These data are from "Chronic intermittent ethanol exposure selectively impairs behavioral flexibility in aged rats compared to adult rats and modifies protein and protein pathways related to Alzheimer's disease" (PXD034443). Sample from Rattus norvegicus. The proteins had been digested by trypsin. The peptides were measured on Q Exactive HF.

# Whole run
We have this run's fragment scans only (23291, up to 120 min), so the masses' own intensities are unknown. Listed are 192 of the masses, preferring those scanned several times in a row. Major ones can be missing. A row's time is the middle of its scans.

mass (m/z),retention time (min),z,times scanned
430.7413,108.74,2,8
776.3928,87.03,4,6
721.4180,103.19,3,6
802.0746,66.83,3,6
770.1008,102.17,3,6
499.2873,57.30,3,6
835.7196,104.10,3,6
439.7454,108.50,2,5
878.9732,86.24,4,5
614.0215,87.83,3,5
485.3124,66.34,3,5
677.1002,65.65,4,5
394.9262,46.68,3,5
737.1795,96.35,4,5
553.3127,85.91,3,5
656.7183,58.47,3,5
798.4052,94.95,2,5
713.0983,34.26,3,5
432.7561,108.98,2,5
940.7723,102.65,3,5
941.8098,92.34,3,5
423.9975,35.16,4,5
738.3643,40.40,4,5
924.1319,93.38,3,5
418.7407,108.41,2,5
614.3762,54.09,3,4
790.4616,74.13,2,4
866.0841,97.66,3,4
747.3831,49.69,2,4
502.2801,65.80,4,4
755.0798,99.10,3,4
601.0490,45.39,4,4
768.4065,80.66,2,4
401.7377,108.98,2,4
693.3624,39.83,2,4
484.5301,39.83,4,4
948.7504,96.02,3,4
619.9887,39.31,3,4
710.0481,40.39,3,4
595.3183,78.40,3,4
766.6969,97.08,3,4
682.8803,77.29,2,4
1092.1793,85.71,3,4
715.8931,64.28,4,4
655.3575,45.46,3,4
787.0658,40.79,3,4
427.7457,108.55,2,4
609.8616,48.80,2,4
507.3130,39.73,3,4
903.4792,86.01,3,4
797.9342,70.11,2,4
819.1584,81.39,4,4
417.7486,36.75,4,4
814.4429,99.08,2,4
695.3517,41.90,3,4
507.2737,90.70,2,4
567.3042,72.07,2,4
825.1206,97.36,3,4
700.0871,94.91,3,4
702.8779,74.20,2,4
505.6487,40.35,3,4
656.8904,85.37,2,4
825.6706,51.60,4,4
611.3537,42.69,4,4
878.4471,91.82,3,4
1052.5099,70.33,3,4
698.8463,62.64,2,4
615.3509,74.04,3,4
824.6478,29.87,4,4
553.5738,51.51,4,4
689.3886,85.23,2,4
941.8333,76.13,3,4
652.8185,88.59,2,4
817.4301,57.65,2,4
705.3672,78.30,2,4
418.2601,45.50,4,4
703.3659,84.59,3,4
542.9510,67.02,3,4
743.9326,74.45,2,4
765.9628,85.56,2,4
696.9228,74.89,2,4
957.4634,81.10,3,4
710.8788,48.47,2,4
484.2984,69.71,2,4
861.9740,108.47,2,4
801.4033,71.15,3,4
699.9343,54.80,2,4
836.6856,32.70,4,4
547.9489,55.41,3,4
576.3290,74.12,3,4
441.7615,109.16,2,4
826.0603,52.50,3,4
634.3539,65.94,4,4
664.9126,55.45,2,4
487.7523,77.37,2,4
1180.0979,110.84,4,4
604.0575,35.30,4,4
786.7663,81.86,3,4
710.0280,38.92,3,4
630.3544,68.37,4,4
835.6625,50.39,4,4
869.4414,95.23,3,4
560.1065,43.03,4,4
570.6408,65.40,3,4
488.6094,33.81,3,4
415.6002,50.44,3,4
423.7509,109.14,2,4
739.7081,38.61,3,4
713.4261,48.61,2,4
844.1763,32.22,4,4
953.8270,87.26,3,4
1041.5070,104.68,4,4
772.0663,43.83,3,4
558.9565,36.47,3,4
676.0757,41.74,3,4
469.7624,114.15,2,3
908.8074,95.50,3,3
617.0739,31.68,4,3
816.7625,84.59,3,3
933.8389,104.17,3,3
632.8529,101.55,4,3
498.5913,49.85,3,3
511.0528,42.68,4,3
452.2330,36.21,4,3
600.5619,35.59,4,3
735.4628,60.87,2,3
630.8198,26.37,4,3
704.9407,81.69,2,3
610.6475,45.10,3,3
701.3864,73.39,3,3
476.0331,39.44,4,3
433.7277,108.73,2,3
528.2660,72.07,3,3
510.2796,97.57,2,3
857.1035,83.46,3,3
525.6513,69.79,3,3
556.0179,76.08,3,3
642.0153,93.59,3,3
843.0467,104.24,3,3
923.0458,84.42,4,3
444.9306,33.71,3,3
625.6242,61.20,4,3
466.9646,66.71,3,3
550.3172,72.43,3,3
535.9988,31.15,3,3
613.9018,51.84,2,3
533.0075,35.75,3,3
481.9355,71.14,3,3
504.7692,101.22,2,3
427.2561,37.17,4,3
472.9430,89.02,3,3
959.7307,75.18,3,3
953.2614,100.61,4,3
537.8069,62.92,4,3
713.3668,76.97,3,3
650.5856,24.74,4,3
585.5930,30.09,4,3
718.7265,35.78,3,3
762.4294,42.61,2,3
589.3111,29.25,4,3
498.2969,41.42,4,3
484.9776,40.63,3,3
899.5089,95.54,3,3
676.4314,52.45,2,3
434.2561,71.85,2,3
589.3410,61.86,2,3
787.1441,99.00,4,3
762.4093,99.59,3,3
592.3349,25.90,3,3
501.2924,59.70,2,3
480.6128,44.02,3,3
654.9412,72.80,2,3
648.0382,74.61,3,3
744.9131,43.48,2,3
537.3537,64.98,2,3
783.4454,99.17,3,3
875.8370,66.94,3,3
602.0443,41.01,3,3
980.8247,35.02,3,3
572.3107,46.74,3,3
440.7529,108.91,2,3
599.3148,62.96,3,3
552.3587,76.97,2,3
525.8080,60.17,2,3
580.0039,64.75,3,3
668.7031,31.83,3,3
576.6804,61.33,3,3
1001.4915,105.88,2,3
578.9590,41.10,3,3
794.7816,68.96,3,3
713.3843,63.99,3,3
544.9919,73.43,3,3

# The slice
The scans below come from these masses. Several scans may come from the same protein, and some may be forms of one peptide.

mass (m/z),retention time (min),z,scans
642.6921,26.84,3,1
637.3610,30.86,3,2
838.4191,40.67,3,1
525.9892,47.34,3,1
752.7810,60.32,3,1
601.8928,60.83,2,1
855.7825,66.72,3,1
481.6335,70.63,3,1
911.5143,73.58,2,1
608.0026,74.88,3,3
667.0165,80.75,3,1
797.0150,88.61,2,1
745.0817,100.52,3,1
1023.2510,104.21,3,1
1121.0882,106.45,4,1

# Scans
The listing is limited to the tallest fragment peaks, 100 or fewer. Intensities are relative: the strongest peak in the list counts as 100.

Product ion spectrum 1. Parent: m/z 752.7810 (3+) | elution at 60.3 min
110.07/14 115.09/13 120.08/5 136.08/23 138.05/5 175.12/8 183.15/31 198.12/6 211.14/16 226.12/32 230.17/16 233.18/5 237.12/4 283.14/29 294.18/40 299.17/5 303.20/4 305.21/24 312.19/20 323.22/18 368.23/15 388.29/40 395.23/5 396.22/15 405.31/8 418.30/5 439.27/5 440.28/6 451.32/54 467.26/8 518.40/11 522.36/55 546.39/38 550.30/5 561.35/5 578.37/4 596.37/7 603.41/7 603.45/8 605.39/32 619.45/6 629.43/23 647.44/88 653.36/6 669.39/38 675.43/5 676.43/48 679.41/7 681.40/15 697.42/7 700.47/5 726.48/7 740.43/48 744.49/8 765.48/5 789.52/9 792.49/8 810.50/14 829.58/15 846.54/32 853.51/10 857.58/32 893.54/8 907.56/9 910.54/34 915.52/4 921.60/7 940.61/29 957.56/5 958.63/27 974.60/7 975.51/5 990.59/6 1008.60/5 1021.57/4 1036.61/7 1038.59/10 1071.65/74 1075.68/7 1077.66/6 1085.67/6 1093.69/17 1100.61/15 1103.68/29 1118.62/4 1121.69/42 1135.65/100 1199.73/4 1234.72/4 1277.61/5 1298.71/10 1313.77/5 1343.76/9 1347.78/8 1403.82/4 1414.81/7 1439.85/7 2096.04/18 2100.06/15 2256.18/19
Assigned peaks: 451.32 (y1 +K[+304.2071]), 522.36 (y2 +A), 669.39 (y3 +M[+15.9949]), 740.43 (y4 +A), 853.51 (y5 +L), 910.54 (y6 +G), 1038.59 (y7 +Q), 1135.65 (y8 +P), 1298.71 (y9 +Y), 546.39 (b2 +K[+304.2071]L), 647.44 (b3 +T), 744.49 (b4 +P), 857.58 (b5 +I), 958.63 (b6 +T), 1121.69 (b7 +Y), 561.35 (b7(2+)), 1403.82 (b10 +PQG), 605.39 (y3-64), 676.43 (y4-64), 789.52 (y5-64), 846.54 (y6-64), 974.60 (y7-64), 1021.57 (y7-17), 1071.65 (y8-64), 1118.62 (y8-17), 1234.72 (y9-64), 629.43 (b3-18), 726.48 (b4-18), 940.61 (b6-18), 1103.68 (b7-18), 405.31 (a1), 518.40 (a2), 619.45 (a3), 829.58 (a5), 1093.69 (a7), 183.15 (PI-28 internal), 198.12 (PQ-28 internal), 211.14 (PI internal), 226.12 (PQ internal), 283.14 (PQG internal), 294.18 (LTP-18 internal), 312.19 (LTP internal), 396.22 (PQGL internal), 467.26 (PQGLA internal), 136.08 (Y immonium), 305.21 (whole tag)
Best match: K[+304.2071]LTPITYPQGLAM[+15.9949]AK[+304.2071], 98%
From: Ras-related C3 botulinum toxin substrate 1 (Rac1, Q6RUV5)

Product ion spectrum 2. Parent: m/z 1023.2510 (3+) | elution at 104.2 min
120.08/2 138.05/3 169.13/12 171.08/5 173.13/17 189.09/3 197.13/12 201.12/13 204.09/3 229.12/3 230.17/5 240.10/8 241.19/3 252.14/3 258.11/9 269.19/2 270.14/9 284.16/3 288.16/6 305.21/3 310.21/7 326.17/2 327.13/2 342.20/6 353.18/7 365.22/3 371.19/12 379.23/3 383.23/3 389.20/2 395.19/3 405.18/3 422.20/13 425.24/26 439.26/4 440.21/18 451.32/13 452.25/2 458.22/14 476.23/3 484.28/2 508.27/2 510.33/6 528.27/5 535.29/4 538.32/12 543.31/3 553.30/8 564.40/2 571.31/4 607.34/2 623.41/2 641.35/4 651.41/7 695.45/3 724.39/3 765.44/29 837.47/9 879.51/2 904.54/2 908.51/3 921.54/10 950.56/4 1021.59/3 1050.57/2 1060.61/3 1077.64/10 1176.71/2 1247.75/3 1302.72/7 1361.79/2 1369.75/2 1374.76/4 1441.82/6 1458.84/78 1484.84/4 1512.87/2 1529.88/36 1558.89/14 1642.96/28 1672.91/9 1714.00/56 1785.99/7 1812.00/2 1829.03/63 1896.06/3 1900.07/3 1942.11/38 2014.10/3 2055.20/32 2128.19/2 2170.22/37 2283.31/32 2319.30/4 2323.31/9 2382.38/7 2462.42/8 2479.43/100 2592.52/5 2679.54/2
Assigned peaks: 451.32 (y1 +K[+304.2071]), 564.40 (y2 +I), 695.45 (y3 +M), 921.54 (y5 +PE), 1077.64 (y6 +R), 1176.71 (y7 +V), 1247.75 (y8 +A), 1361.79 (y9 +N), 1458.84 (y10 +P), 1529.88 (y11 +A), 765.44 (y11(2+)), 1642.96 (y12 +I), 1714.00 (y13 +A), 1829.03 (y14 +D), 1942.11 (y15 +I), 2055.20 (y16 +L), 2170.22 (y17 +D), 2283.31 (y18 +L), 2382.38 (y19 +V), 2479.43 (y20 +P), 2592.52 (y21 +L), 2679.54 (y22 +S), 201.12 (b2 +SI), 288.16 (b3 +S), 389.20 (b4 +T), 476.23 (b5 +S), 1060.61 (y6-17), 1441.82 (y10-17), 1812.00 (y14-17), 2462.42 (y20-17), 270.14 (b3-18), 371.19 (b4-18), 458.22 (b5-18), 571.31 (b6-18), 173.13 (a2), 169.13 (PV-28 internal), 171.08 (ST-18 internal), 189.09 (ST internal), 197.13 (PV internal), 229.12 (LD internal), 310.21 (LPV internal), 342.20 (LDL internal), 425.24 (PVLD internal), 538.32 (PVLDL internal), 651.41 (PVLDLI internal), 305.21 (whole tag)
Best match: SISTSLPVLDLIDAIAPNAVRPEMIK[+304.2071], 99%
From: Plastin 1 (Pls1, A0A0G2QC04)

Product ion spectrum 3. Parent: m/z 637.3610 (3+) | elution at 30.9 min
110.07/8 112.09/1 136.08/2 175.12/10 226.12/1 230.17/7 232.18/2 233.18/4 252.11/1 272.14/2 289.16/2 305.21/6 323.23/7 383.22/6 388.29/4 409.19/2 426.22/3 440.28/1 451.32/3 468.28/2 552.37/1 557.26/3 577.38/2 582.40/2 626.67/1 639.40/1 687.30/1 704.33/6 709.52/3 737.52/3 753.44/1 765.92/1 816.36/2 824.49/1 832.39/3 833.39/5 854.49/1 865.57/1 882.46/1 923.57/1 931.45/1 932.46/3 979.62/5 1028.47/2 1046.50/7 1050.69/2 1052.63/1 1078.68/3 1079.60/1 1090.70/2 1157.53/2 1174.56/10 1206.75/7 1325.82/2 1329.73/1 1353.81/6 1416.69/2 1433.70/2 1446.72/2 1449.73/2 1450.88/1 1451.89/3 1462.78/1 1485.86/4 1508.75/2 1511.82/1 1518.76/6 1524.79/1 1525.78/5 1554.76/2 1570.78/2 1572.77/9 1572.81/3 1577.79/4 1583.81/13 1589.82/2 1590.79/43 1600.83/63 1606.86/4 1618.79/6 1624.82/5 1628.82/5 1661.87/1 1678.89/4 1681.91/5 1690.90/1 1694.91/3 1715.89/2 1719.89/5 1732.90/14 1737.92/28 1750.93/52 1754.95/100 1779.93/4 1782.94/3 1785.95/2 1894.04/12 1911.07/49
Assigned peaks: 175.12 (y1 +R), 289.16 (y2 +N), 426.22 (y3 +H), 557.26 (y4 +M), 704.33 (y5 +F), 832.39 (y6 +Q), 931.45 (y7 +V), 737.52 (b1 +[+304.2071]-K[+304.2071]), 865.57 (b2 +Q), 979.62 (b3 +N), 1078.68 (b4 +V), 1206.75 (b5 +Q), 1353.81 (b6 +F), 272.14 (y2-17), 409.19 (y3-17), 687.30 (y5-17), 1028.47 (y8-17), 709.52 (a1), 1050.69 (a4), 1325.82 (a6), 110.07 (H immonium), 112.09 (R-17 immonium), 305.21 (whole tag)
Best match: [+304.2071]-K[+304.2071]QNVQFMHNR, 90%
From: ubiquitinyl hydrolase 1 (Usp9x, A0A0G2K2C7)

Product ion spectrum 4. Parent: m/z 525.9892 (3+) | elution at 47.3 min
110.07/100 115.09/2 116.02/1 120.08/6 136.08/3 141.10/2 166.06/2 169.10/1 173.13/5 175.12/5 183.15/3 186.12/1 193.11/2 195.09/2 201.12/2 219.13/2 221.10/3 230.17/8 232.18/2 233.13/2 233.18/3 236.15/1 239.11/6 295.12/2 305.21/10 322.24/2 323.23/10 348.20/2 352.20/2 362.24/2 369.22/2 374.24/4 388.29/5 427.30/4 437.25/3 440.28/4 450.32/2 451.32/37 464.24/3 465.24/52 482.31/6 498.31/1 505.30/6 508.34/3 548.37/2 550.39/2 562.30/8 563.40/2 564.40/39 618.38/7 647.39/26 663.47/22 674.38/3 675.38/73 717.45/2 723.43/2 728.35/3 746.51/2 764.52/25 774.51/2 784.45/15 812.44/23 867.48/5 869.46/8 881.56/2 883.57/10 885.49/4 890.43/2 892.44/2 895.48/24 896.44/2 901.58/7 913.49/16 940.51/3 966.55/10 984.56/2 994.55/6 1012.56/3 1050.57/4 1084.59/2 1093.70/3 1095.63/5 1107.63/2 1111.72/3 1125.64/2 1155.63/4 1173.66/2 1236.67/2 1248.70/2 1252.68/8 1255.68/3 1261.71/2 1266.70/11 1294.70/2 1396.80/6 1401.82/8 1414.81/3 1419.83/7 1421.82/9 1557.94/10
Assigned peaks: 451.32 (y1 +K[+304.2071]), 564.40 (y2 +L), 663.47 (y3 +V), 764.52 (y4 +T), 901.58 (y5 +H), 1111.72 (y7 +PL), 465.24 (b1 +[+304.2071]-C[+57.0215]), 562.30 (b2 +P), 675.38 (b3 +L), 812.44 (b4 +H), 913.49 (b5 +T), 1012.56 (b6 +V), 1125.64 (b7 +L), 746.51 (y4-18), 883.57 (y5-18), 1093.70 (y7-18), 895.48 (b5-18), 994.55 (b6-18), 1107.63 (b7-18), 437.25 (a1), 647.39 (a3), 784.45 (a4), 885.49 (a5), 984.56 (a6), 173.13 (TV-28 internal), 201.12 (TV internal), 221.10 (HT-18 internal), 239.11 (HT internal), 348.20 (PLH internal), 352.20 (LHT internal), 110.07 (H immonium), 305.21 (whole tag)
Best match: [+304.2071]-C[+57.0215]PLHTVLK[+304.2071], 99%
From: 6-phosphofructo-2-kinase/fructose-2,6-bisphosphatase 4 (Pfkfb4, P25114) (or a close relative)

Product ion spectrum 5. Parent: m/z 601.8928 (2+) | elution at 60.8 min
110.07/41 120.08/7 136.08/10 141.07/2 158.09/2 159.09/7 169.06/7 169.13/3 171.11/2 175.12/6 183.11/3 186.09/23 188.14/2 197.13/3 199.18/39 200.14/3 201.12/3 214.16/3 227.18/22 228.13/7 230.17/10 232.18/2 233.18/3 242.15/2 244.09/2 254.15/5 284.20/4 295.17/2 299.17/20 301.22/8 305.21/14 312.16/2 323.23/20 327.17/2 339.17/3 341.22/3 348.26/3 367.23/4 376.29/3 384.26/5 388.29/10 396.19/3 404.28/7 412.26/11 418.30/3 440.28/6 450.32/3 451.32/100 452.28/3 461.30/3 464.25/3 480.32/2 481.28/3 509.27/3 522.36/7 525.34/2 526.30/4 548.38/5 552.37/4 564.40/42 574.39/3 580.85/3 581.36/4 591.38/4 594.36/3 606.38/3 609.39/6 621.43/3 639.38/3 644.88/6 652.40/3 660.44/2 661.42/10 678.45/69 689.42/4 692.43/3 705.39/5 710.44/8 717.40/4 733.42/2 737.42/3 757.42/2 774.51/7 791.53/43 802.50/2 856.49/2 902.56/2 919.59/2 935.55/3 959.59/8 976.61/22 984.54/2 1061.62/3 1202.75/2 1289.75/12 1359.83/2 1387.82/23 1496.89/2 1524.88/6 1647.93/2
Assigned peaks: 451.32 (y1 +K[+304.2071]), 564.40 (y2 +L), 678.45 (y3 +N), 791.53 (y4 +L), 919.59 (y5 +Q), 976.61 (y6 +G), 227.18 (b2 +LI), 284.20 (b3 +G), 412.26 (b4 +Q), 525.34 (b5 +L), 639.38 (b6 +N), 660.44 (y3-18), 661.42 (y3-17), 774.51 (y4-17), 902.56 (y5-17), 959.59 (y6-17), 199.18 (a2), 384.26 (a4), 158.09 (GQ-28 internal), 171.11 (IG internal), 186.09 (GQ internal), 200.14 (LN-28 internal), 214.16 (QL-28 internal), 228.13 (LN internal), 242.15 (QL internal), 299.17 (IGQ internal), 341.22 (LNL internal), 305.21 (whole tag)
Best match: LIGQLNLK[+304.2071], 99%
From: ubiquitinyl hydrolase 1 (Usp9x, A0A0G2K2C7)

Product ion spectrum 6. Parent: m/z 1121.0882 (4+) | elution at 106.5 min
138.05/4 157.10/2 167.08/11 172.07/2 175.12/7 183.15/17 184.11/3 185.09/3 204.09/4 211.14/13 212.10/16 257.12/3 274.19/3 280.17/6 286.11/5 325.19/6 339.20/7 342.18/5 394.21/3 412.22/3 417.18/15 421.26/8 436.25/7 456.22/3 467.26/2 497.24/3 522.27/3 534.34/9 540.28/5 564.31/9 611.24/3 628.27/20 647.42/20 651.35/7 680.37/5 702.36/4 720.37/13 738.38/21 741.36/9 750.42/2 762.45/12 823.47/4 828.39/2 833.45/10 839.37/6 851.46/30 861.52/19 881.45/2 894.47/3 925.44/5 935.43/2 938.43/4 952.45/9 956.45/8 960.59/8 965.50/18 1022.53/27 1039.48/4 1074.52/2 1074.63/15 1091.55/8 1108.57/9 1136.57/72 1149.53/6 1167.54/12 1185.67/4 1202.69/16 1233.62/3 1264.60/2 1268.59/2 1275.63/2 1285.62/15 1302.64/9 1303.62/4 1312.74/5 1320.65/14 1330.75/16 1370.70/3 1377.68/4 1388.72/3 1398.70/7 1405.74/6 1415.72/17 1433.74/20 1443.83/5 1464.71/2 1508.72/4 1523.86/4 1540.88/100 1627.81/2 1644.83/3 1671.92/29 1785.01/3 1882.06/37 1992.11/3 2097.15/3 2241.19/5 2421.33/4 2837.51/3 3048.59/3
Assigned peaks: 175.12 (y1 +R), 274.19 (y2 +V), 421.26 (y3 +F), 534.34 (y4 +L), 647.42 (y5 +I), 762.45 (y6 +D), 861.52 (y7 +V), 960.59 (y8 +V), 1074.63 (y9 +N), 1202.69 (y10 +Q), 1330.75 (y11 +Q), 1443.83 (y12 +I), 1540.88 (y13 +P), 1671.92 (y14 +M), 1785.01 (y15 +I), 1882.06 (y16 +P), 2097.15 (y18 +SQ), 2421.33 (y21 +PNL), 2837.51 (y25), 3048.59 (y27 +PN), 436.25 (b1 +[+304.2071]-M), 564.31 (b2 +Q), 651.35 (b3 +S), 738.38 (b4 +S), 851.46 (b5 +I), 965.50 (b6 +N), 1022.53 (b7 +G), 1136.57 (b8 +N), 1233.62 (b9 +P), 1320.65 (b10 +S), 1433.74 (b11 +L), 1644.83 (b13 +PN), 1185.67 (y10-17), 1312.74 (y11-18), 1523.86 (y13-17), 1992.11 (y17-18), 720.37 (b4-18), 833.45 (b5-18), 1302.64 (b10-18), 1303.62 (b10-17), 1415.72 (b11-18), 1627.81 (b13-17), 823.47 (a5), 1108.57 (a8), 1405.74 (a11), 157.10 (PS-28 internal), 167.08 (PS-18 internal), 172.07 (NG internal), 183.15 (LP-28 internal), 184.11 (NP-28 internal), 185.09 (PS internal), 211.14 (LP internal), 212.10 (NP internal), 286.11 (NGN internal), 325.19 (LPN internal), 339.20 (QPI internal), 342.18 (PIM internal), 412.22 (NPSL internal), 417.18 (PFGD internal), 456.22 (PNPF internal), 467.26 (PIQQ internal), 540.28 (PNLSQ internal), 628.27 (PNPFGD internal), 680.37 (PIQQNV internal)
Best match: [+304.2071]-MQSSINGNPSLPNPFGDPNLSQPIMPIQQNVVDILFVR, 99%
From: ubiquitinyl hydrolase 1 (Usp9x, A0A0G2K2C7)

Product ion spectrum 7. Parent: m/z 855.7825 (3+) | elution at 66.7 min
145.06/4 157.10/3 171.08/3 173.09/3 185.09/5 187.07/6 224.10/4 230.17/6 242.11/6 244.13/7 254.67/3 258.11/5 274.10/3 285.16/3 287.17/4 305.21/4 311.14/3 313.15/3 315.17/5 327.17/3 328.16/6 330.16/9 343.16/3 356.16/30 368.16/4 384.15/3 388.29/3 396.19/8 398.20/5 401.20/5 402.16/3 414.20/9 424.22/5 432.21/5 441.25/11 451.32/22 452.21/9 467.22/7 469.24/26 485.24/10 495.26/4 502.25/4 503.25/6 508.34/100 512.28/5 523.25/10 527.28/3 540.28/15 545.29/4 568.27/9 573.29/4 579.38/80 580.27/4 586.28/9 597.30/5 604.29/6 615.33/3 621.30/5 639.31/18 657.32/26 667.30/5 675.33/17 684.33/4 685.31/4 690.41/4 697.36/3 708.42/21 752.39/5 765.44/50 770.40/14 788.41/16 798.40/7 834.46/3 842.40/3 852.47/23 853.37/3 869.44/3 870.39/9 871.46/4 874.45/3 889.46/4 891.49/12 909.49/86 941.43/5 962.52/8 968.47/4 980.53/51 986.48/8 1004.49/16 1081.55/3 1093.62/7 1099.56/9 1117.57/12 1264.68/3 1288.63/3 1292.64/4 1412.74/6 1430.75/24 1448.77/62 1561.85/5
Assigned peaks: 451.32 (y1 +K[+304.2071]), 508.34 (y2 +G), 254.67 (y2(2+)), 579.38 (y3 +A), 708.42 (y4 +E), 765.44 (y5 +G), 852.47 (y6 +S), 909.49 (y7 +G), 980.53 (y8 +A), 1093.62 (y9 +L), 1264.68 (y11 +GN), 1448.77 (y13 +PS), 1561.85 (y14 +I), 145.06 (b2 +SG), 244.13 (b3 +V), 432.21 (b5 +ST), 503.25 (b6 +A), 604.29 (b7 +T), 675.33 (b8 +A), 788.41 (b9 +I), 889.46 (b10 +T), 1004.49 (b11 +D), 1117.57 (b12 +I), 690.41 (y4-18), 834.46 (y6-18), 891.49 (y7-18), 962.52 (y8-18), 1430.75 (y13-18), 313.15 (b4-18), 414.20 (b5-18), 485.24 (b6-18), 586.28 (b7-18), 657.32 (b8-18), 770.40 (b9-18), 871.46 (b10-18), 986.48 (b11-18), 1099.56 (b12-18), 157.10 (GV internal), 173.09 (TA internal), 185.09 (PS internal), 187.07 (GE internal), 224.10 (PSG-18 internal), 242.11 (PSG internal), 274.10 (SGE internal), 285.16 (GNL internal), 356.16 (PSGN internal), 401.20 (AITD internal), 469.24 (PSGNL internal), 540.28 (PSGNLA internal), 305.21 (whole tag)
Best match: SGVSTATAITDIPSGNLAGSGEAGK[+304.2071], 99%
From: Coronin (Coro1b, G3V940)

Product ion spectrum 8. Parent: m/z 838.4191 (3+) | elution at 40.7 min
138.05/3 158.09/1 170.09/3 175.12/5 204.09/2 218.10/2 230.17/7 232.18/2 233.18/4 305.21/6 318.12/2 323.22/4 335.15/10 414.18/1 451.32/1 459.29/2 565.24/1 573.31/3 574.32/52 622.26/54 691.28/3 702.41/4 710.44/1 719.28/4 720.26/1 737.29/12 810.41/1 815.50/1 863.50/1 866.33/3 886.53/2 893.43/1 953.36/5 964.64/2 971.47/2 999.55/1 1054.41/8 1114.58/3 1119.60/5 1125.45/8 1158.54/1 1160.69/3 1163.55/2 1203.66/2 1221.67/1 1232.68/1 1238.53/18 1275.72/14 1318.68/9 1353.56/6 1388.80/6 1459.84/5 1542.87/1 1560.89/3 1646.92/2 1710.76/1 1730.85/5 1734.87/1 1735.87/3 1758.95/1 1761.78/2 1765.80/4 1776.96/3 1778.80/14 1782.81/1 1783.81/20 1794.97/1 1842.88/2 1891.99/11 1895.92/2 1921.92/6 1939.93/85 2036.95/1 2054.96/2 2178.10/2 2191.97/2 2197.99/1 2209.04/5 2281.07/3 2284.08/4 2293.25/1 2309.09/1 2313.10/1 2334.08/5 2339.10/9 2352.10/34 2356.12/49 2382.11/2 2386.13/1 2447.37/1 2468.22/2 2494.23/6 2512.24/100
Assigned peaks: nothing assigned
Best match: no reliable match

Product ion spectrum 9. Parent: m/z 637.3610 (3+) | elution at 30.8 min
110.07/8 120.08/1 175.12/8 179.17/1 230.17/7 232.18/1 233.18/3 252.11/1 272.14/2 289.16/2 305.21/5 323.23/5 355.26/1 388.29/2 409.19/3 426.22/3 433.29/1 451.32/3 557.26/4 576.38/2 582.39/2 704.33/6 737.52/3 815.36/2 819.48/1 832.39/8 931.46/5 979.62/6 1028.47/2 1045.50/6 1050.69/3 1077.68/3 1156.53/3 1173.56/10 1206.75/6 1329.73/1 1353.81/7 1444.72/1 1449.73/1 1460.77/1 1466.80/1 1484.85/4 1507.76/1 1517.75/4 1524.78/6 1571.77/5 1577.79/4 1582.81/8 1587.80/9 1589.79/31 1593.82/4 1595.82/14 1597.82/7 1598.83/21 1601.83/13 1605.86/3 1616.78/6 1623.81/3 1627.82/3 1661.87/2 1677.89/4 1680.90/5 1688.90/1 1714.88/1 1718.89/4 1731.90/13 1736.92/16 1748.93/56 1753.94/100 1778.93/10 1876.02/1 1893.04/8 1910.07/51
The same precursor as scan 3 and at about the same time. The peaks in common include that scan's b6, y1, y2, y3, y4, y5, y6 and y7.
Assigned peaks: 175.12 (y1 +R), 289.16 (y2 +N), 426.22 (y3 +H), 557.26 (y4 +M), 704.33 (y5 +F), 832.39 (y6 +Q), 931.46 (y7 +V), 1045.50 (y8 +N), 1173.56 (y9 +Q), 737.52 (b1 +[+304.2071]-K[+304.2071]), 433.29 (b2(2+) +Q), 979.62 (b3 +N), 1206.75 (b5 +VQ), 1353.81 (b6 +F), 1484.85 (b7 +M), 272.14 (y2-17), 409.19 (y3-17), 815.36 (y6-17), 1028.47 (y8-17), 1156.53 (y9-17), 1910.07 (precursor), 110.07 (H immonium), 120.08 (F immonium), 305.21 (whole tag)
Best match: [+304.2071]-K[+304.2071]QNVQFMHNR, 99%
From: ubiquitinyl hydrolase 1 (Usp9x, A0A0G2K2C7)

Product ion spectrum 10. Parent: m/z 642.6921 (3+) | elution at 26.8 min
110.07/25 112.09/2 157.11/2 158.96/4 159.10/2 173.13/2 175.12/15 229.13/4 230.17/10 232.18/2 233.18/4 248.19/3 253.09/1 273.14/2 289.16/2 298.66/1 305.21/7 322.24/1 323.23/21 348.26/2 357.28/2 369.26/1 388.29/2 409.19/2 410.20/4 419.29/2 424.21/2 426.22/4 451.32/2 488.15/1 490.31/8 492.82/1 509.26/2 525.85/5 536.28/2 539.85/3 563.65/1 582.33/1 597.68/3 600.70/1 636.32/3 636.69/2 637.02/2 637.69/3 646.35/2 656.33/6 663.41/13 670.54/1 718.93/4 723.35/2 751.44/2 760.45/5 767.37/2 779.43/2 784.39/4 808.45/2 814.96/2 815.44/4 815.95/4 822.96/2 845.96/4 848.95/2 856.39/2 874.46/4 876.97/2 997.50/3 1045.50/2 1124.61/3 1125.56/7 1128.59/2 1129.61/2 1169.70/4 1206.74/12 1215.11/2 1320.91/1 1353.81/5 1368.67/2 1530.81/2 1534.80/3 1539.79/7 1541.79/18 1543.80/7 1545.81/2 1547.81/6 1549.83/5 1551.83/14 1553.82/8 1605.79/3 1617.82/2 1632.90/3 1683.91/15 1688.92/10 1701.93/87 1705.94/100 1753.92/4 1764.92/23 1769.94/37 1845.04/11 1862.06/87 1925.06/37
Compared with scan 3, the neutral mass is about 15.99 Da heavier. Shared peaks include scan 3's b5, b6, y1, y2 and y3.
Assigned peaks: 175.12 (y1 +R), 289.16 (y2 +N), 426.22 (y3 +H), 369.26 (b1(2+) +[+304.2071]-K[+304.2071]), 490.31 (b3(2+) +QN), 539.85 (b4(2+) +V), 1206.74 (b5 +Q), 1353.81 (b6 +F), 157.11 (y1-18), 409.19 (y3-17), 509.26 (y4-64), 656.33 (y5-64), 784.39 (y6-64), 997.50 (y8-64), 1125.56 (y9-64), 636.69 (precursor-18(3+)), 637.02 (precursor-17(3+)), 110.07 (H immonium), 112.09 (R-17 immonium), 305.21 (whole tag)
Best match: [+304.2071]-K[+304.2071]QNVQFM[+15.9949]HNR, 90%
From: ubiquitinyl hydrolase 1 (Usp9x, A0A0G2K2C7)

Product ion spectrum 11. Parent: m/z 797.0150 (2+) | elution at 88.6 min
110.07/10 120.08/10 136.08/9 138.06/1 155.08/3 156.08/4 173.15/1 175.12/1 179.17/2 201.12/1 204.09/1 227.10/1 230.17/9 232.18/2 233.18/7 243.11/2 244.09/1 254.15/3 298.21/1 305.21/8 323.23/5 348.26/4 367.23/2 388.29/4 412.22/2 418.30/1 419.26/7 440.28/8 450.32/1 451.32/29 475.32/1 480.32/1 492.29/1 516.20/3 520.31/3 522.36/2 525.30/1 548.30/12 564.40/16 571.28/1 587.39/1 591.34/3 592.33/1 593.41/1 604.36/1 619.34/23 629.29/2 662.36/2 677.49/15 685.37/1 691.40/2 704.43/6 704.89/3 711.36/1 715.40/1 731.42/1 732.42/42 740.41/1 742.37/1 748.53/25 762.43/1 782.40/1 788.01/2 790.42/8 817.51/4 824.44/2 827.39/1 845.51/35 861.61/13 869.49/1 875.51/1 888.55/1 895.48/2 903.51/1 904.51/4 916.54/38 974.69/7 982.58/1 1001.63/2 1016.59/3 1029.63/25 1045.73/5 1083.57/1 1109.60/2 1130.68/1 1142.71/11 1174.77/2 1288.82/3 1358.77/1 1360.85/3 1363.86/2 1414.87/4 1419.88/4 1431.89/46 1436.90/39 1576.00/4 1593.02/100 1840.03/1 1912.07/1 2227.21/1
Assigned peaks: 451.32 (y1 +K[+304.2071]), 564.40 (y2 +L), 677.49 (y3 +L), 748.53 (y4 +A), 861.61 (y5 +I), 974.69 (y6 +L), 1045.73 (y7 +A), 1174.77 (y8 +E), 419.26 (b1 +[+304.2071]-N), 548.30 (b2 +E), 619.34 (b3 +A), 732.42 (b4 +L), 845.51 (b5 +I), 916.54 (b6 +A), 1029.63 (b7 +L), 1142.71 (b8 +L), 715.40 (b4-17), 520.31 (a2), 591.34 (a3), 704.43 (a4), 817.51 (a5), 888.55 (a6), 1001.63 (a7), 788.01 (precursor-18(2+)), 1593.02 (precursor), 298.21 (ALI internal), 305.21 (whole tag)
Best match: [+304.2071]-NEALIALLK[+304.2071], 99%
From: Plastin 1 (Pls1, A0A0G2QC04)

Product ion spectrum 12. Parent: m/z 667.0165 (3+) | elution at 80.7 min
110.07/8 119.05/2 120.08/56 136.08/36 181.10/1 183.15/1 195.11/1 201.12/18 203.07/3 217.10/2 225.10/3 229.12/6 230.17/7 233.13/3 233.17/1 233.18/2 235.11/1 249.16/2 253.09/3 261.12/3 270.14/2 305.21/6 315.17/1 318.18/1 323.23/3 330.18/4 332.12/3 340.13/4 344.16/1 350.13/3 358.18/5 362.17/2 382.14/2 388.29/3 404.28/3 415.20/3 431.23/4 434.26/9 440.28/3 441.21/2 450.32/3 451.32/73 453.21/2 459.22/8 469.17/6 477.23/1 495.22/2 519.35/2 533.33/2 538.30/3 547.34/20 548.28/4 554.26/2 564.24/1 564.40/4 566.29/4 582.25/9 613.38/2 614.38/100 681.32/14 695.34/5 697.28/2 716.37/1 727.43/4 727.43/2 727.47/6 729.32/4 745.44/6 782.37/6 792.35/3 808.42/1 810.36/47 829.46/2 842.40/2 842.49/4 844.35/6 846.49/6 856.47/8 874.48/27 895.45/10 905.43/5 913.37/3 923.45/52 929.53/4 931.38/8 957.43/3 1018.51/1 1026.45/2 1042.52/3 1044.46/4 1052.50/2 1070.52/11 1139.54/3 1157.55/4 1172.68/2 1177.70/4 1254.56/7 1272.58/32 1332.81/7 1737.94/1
Assigned peaks: 451.32 (y1 +K[+304.2071]), 614.38 (y2 +Y), 727.47 (y3 +I), 842.49 (y4 +D), 929.53 (y5 +S), 229.12 (b2 +DL), 566.29 (b5 +ISH), 681.32 (b6 +D), 810.36 (b7 +E), 923.45 (b8 +L), 1070.52 (b9 +F), 1157.55 (b10 +S), 1272.58 (b11 +D), 548.28 (b5-18), 792.35 (b7-18), 905.43 (b8-18), 1052.50 (b9-18), 1139.54 (b10-18), 1254.56 (b11-18), 201.12 (a2), 538.30 (a5), 782.37 (a7), 895.45 (a8), 1042.52 (a9), 203.07 (SD internal), 217.10 (FS-18 internal), 225.10 (SH internal), 235.11 (FS internal), 253.09 (HD internal), 332.12 (FSD-18 internal), 340.13 (SHD internal), 350.13 (FSD internal), 382.14 (HDE internal), 453.21 (ISHD internal), 469.17 (SHDE internal), 477.23 (ELFS internal), 495.22 (HDEL internal), 110.07 (H immonium), 120.08 (F immonium), 136.08 (Y immonium), 305.21 (whole tag)
Best match: DLISHDELFSDIYK[+304.2071], 99%
From: Translationally-controlled tumor protein (Tpt1, P63029)

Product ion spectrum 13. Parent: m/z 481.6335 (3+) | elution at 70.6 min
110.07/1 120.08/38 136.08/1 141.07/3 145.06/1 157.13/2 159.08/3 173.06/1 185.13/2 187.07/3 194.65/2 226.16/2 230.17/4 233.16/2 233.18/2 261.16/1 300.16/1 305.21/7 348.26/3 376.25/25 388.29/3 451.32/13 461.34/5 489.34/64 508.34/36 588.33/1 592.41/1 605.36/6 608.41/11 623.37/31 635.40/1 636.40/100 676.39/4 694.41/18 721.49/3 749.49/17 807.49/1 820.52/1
Assigned peaks: 451.32 (y1 +K[+304.2071]), 226.16 (y1(2+)), 508.34 (y2 +G), 623.37 (y3 +D), 694.41 (y4 +A), 807.49 (y5 +L), 376.25 (b1 +[+304.2071]-A), 489.34 (b2 +I), 636.40 (b3 +F), 749.49 (b4 +L), 820.52 (b5 +A), 605.36 (y3-18), 676.39 (y4-18), 348.26 (a1), 461.34 (a2), 608.41 (a3), 721.49 (a4), 145.06 (DG-28 internal), 157.13 (LA-28 internal), 159.08 (AD-28 internal), 173.06 (DG internal), 185.13 (LA internal), 187.07 (AD internal), 233.16 (IF-28 internal), 261.16 (IF internal), 300.16 (LAD internal), 120.08 (F immonium), 305.21 (whole tag)
Best match: [+304.2071]-AIFLADGK[+304.2071], 99%
From: Coronin (Coro1b, G3V940)

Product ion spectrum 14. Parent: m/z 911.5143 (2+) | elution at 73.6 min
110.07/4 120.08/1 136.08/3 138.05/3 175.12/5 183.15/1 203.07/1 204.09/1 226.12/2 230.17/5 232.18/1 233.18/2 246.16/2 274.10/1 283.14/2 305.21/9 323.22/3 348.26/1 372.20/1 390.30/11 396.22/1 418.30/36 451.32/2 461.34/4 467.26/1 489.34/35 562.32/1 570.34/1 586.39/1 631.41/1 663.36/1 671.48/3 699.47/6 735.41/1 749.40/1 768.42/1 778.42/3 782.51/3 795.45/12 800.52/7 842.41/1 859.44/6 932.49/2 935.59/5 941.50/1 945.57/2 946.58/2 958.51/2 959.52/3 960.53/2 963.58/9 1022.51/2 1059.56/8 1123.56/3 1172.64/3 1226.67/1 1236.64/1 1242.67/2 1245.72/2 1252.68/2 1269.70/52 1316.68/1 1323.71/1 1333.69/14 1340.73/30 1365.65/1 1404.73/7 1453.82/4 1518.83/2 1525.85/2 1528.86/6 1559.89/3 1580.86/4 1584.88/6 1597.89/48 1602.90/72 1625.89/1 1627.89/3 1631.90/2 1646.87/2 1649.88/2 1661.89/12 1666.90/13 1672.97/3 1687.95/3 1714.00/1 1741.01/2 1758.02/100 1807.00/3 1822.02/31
Assigned peaks: 175.12 (y1 +R), 246.16 (y2 +A), 859.44 (y8), 1022.51 (y9 +Y), 1123.56 (y10 +T), 1236.64 (y11 +I), 1333.69 (y12 +P), 1404.73 (y13 +A), 418.30 (b1 +[+304.2071]-L), 489.34 (b2 +A), 586.39 (b3 +P), 699.47 (b4 +I), 800.52 (b5 +T), 963.58 (b6 +Y), 1245.72 (b9 +PQG), 570.34 (y6-64), 795.45 (y8-64), 842.41 (y8-17), 958.51 (y9-64), 1059.56 (y10-64), 1172.64 (y11-64), 1269.70 (y12-64), 1316.68 (y12-17), 1340.73 (y13-64), 782.51 (b5-18), 945.57 (b6-18), 390.30 (a1), 461.34 (a2), 671.48 (a4), 935.59 (a6), 1822.02 (precursor), 283.14 (PQG internal), 396.22 (PQGL internal), 467.26 (PQGLA internal), 136.08 (Y immonium), 305.21 (whole tag), 946.58 (b6-18+i), 959.52 (y9-64+i)
Best match: [+304.2071]-LAPITYPQGLAM[+15.9949]AR, 99%
From: a variant or close relative of Ras-related C3 botulinum toxin substrate 1 (Rac1, Q6RUV5)

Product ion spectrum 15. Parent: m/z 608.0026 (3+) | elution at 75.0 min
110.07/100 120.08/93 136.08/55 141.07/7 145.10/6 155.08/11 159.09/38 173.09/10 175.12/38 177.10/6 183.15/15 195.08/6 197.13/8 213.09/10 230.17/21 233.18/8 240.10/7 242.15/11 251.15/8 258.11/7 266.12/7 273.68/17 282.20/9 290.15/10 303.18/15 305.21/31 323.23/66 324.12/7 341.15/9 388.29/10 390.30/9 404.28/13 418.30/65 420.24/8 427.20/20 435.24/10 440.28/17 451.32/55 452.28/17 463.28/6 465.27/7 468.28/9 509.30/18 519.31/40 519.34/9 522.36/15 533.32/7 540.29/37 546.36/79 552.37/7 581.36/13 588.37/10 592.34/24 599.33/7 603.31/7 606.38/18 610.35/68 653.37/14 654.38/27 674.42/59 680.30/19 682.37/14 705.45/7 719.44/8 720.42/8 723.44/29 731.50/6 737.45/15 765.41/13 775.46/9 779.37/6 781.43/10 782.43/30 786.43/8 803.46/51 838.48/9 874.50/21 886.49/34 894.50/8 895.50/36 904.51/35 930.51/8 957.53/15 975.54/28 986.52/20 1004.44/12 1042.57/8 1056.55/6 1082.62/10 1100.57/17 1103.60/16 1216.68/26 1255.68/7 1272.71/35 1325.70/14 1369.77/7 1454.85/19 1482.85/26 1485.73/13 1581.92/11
Assigned peaks: 175.12 (y1 +R), 290.15 (y2 +D), 427.20 (y3 +H), 540.29 (y4 +L), 653.37 (y5 +I), 781.43 (y6 +Q), 452.28 (b1 +[+304.2071]-F), 509.30 (b2 +G), 610.35 (b3 +T), 723.44 (b4 +L), 894.50 (b6 +NG), 592.34 (b3-18), 110.07 (H immonium), 120.08 (F immonium), 305.21 (whole tag)
Best match: [+304.2071]-FGTLNGFQILHDR, 99%
From: ubiquitinyl hydrolase 1 (Usp9x, A0A0G2K2C7)

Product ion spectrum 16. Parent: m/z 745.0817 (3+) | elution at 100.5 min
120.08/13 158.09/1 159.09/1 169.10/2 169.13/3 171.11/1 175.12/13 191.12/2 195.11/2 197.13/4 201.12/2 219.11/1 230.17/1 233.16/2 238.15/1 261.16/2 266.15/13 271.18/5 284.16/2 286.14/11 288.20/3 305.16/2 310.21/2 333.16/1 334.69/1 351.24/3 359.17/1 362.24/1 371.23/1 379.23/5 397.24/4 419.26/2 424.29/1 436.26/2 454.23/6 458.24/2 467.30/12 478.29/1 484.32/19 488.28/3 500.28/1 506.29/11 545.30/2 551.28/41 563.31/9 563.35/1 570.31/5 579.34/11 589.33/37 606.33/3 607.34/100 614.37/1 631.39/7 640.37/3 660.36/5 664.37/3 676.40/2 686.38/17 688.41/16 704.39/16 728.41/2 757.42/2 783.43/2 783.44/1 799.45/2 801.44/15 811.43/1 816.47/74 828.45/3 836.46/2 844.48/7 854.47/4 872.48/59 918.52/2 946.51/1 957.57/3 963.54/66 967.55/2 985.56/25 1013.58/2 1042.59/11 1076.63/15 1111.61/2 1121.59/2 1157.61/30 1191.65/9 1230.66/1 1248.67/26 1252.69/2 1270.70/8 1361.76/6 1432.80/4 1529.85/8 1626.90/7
Assigned peaks: 175.12 (y1 +R), 288.20 (y2 +L), 484.32 (y4 +PV), 631.39 (y5 +F), 688.41 (y6 +G), 816.47 (y8 +AG), 963.54 (y9 +F), 1076.63 (y10 +L), 1191.65 (y11 +D), 1248.67 (y12 +G), 1361.76 (y13 +L), 1432.80 (y14 +A), 1529.85 (y15 +P), 1626.90 (y16 +P), 362.24 (b1 +[+304.2071]-G), 419.26 (b2 +G), 506.29 (b3 +S), 607.34 (b4 +T), 704.39 (b5 +P), 801.44 (b6 +P), 872.48 (b7 +A), 985.56 (b8 +L), 1042.59 (b9 +G), 1157.61 (b10 +D), 1270.70 (b11 +L), 158.09 (y1-17), 271.18 (y2-17), 467.30 (y4-17), 614.37 (y5-17), 728.41 (y7-17), 799.45 (y8-17), 946.51 (y9-17), 1230.66 (y12-18), 488.28 (b3-18), 589.33 (b4-18), 686.38 (b5-18), 783.43 (b6-18), 854.47 (b7-18), 967.55 (b8-18), 1252.69 (b11-18), 478.29 (a3), 579.34 (a4), 676.40 (a5), 844.48 (a7), 957.57 (a8), 169.10 (PA internal), 169.13 (PV-28 internal), 171.11 (LG internal), 191.12 (FA-28 internal), 195.11 (PP internal), 197.13 (PV internal), 219.11 (FA internal), 233.16 (LF-28 internal), 261.16 (LF internal), 266.15 (PPA internal), 286.14 (STP internal), 310.21 (PVL internal), 333.16 (FAGG internal), 359.17 (GGFP internal), 379.23 (PPAL internal), 454.23 (PALGD internal), 551.28 (PPALGD internal), 120.08 (F immonium)
Best match: [+304.2071]-GGSTPPALGDLFAGGFPVLR, 99%
From: WAS/WASL-interacting protein family member 3 (Wipf3, Q9Z0G8)

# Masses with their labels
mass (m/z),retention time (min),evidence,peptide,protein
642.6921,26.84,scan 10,[+304.2071]-K[+304.2071]QNVQFM[+15.9949]HNR,Usp9x
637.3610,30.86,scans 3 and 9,[+304.2071]-K[+304.2071]QNVQFMHNR,Usp9x
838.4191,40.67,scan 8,unlabelled,-
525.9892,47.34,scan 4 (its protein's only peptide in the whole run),[+304.2071]-C[+57.0215]PLHTVLK[+304.2071],Pfkfb4 (or a close relative) (rests on one peptide)
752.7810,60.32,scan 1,K[+304.2071]LTPITYPQGLAM[+15.9949]AK[+304.2071],Rac1
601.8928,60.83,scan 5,LIGQLNLK[+304.2071],Usp9x
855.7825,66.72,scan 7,SGVSTATAITDIPSGNLAGSGEAGK[+304.2071],Coro1b
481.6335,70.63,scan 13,[+304.2071]-AIFLADGK[+304.2071],Coro1b
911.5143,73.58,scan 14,[+304.2071]-LAPITYPQGLAM[+15.9949]AR,a variant or close relative of Rac1
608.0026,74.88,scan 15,[+304.2071]-FGTLNGFQILHDR,Usp9x
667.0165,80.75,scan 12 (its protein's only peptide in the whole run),DLISHDELFSDIYK[+304.2071],Tpt1 (rests on one peptide)
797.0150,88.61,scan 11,[+304.2071]-NEALIALLK[+304.2071],Pls1
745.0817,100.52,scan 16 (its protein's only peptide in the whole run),[+304.2071]-GGSTPPALGDLFAGGFPVLR,Wipf3 (rests on one peptide)
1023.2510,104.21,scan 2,SISTSLPVLDLIDAIAPNAVRPEMIK[+304.2071],Pls1
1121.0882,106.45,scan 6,[+304.2071]-MQSSINGNPSLPNPFGDPNLSQPIMPIQQNVVDILFVR,Usp9x

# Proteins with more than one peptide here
- Scans 1 and 14: 2 peptides of Ras-related C3 botulinum toxin substrate 1 (Rac1, Q6RUV5) or of its close relatives.
- Scans 2 and 11: 2 peptides of Plastin 1 (Pls1, A0A0G2QC04). These scans cover residues 247-255 and 554-579 of its 637 residues.
- Scans 3, 5, 6, 9, 10 and 15: 4 peptides of ubiquitinyl hydrolase 1 (Usp9x, A0A0G2K2C7). These scans cover residues 228-240, 954-961, 1998-2007 and 2250-2287 of its 2559 residues.
- Scans 7 and 13: 2 peptides of Coronin (Coro1b, G3V940). These scans cover residues 233-240 and 430-454 of its 491 residues.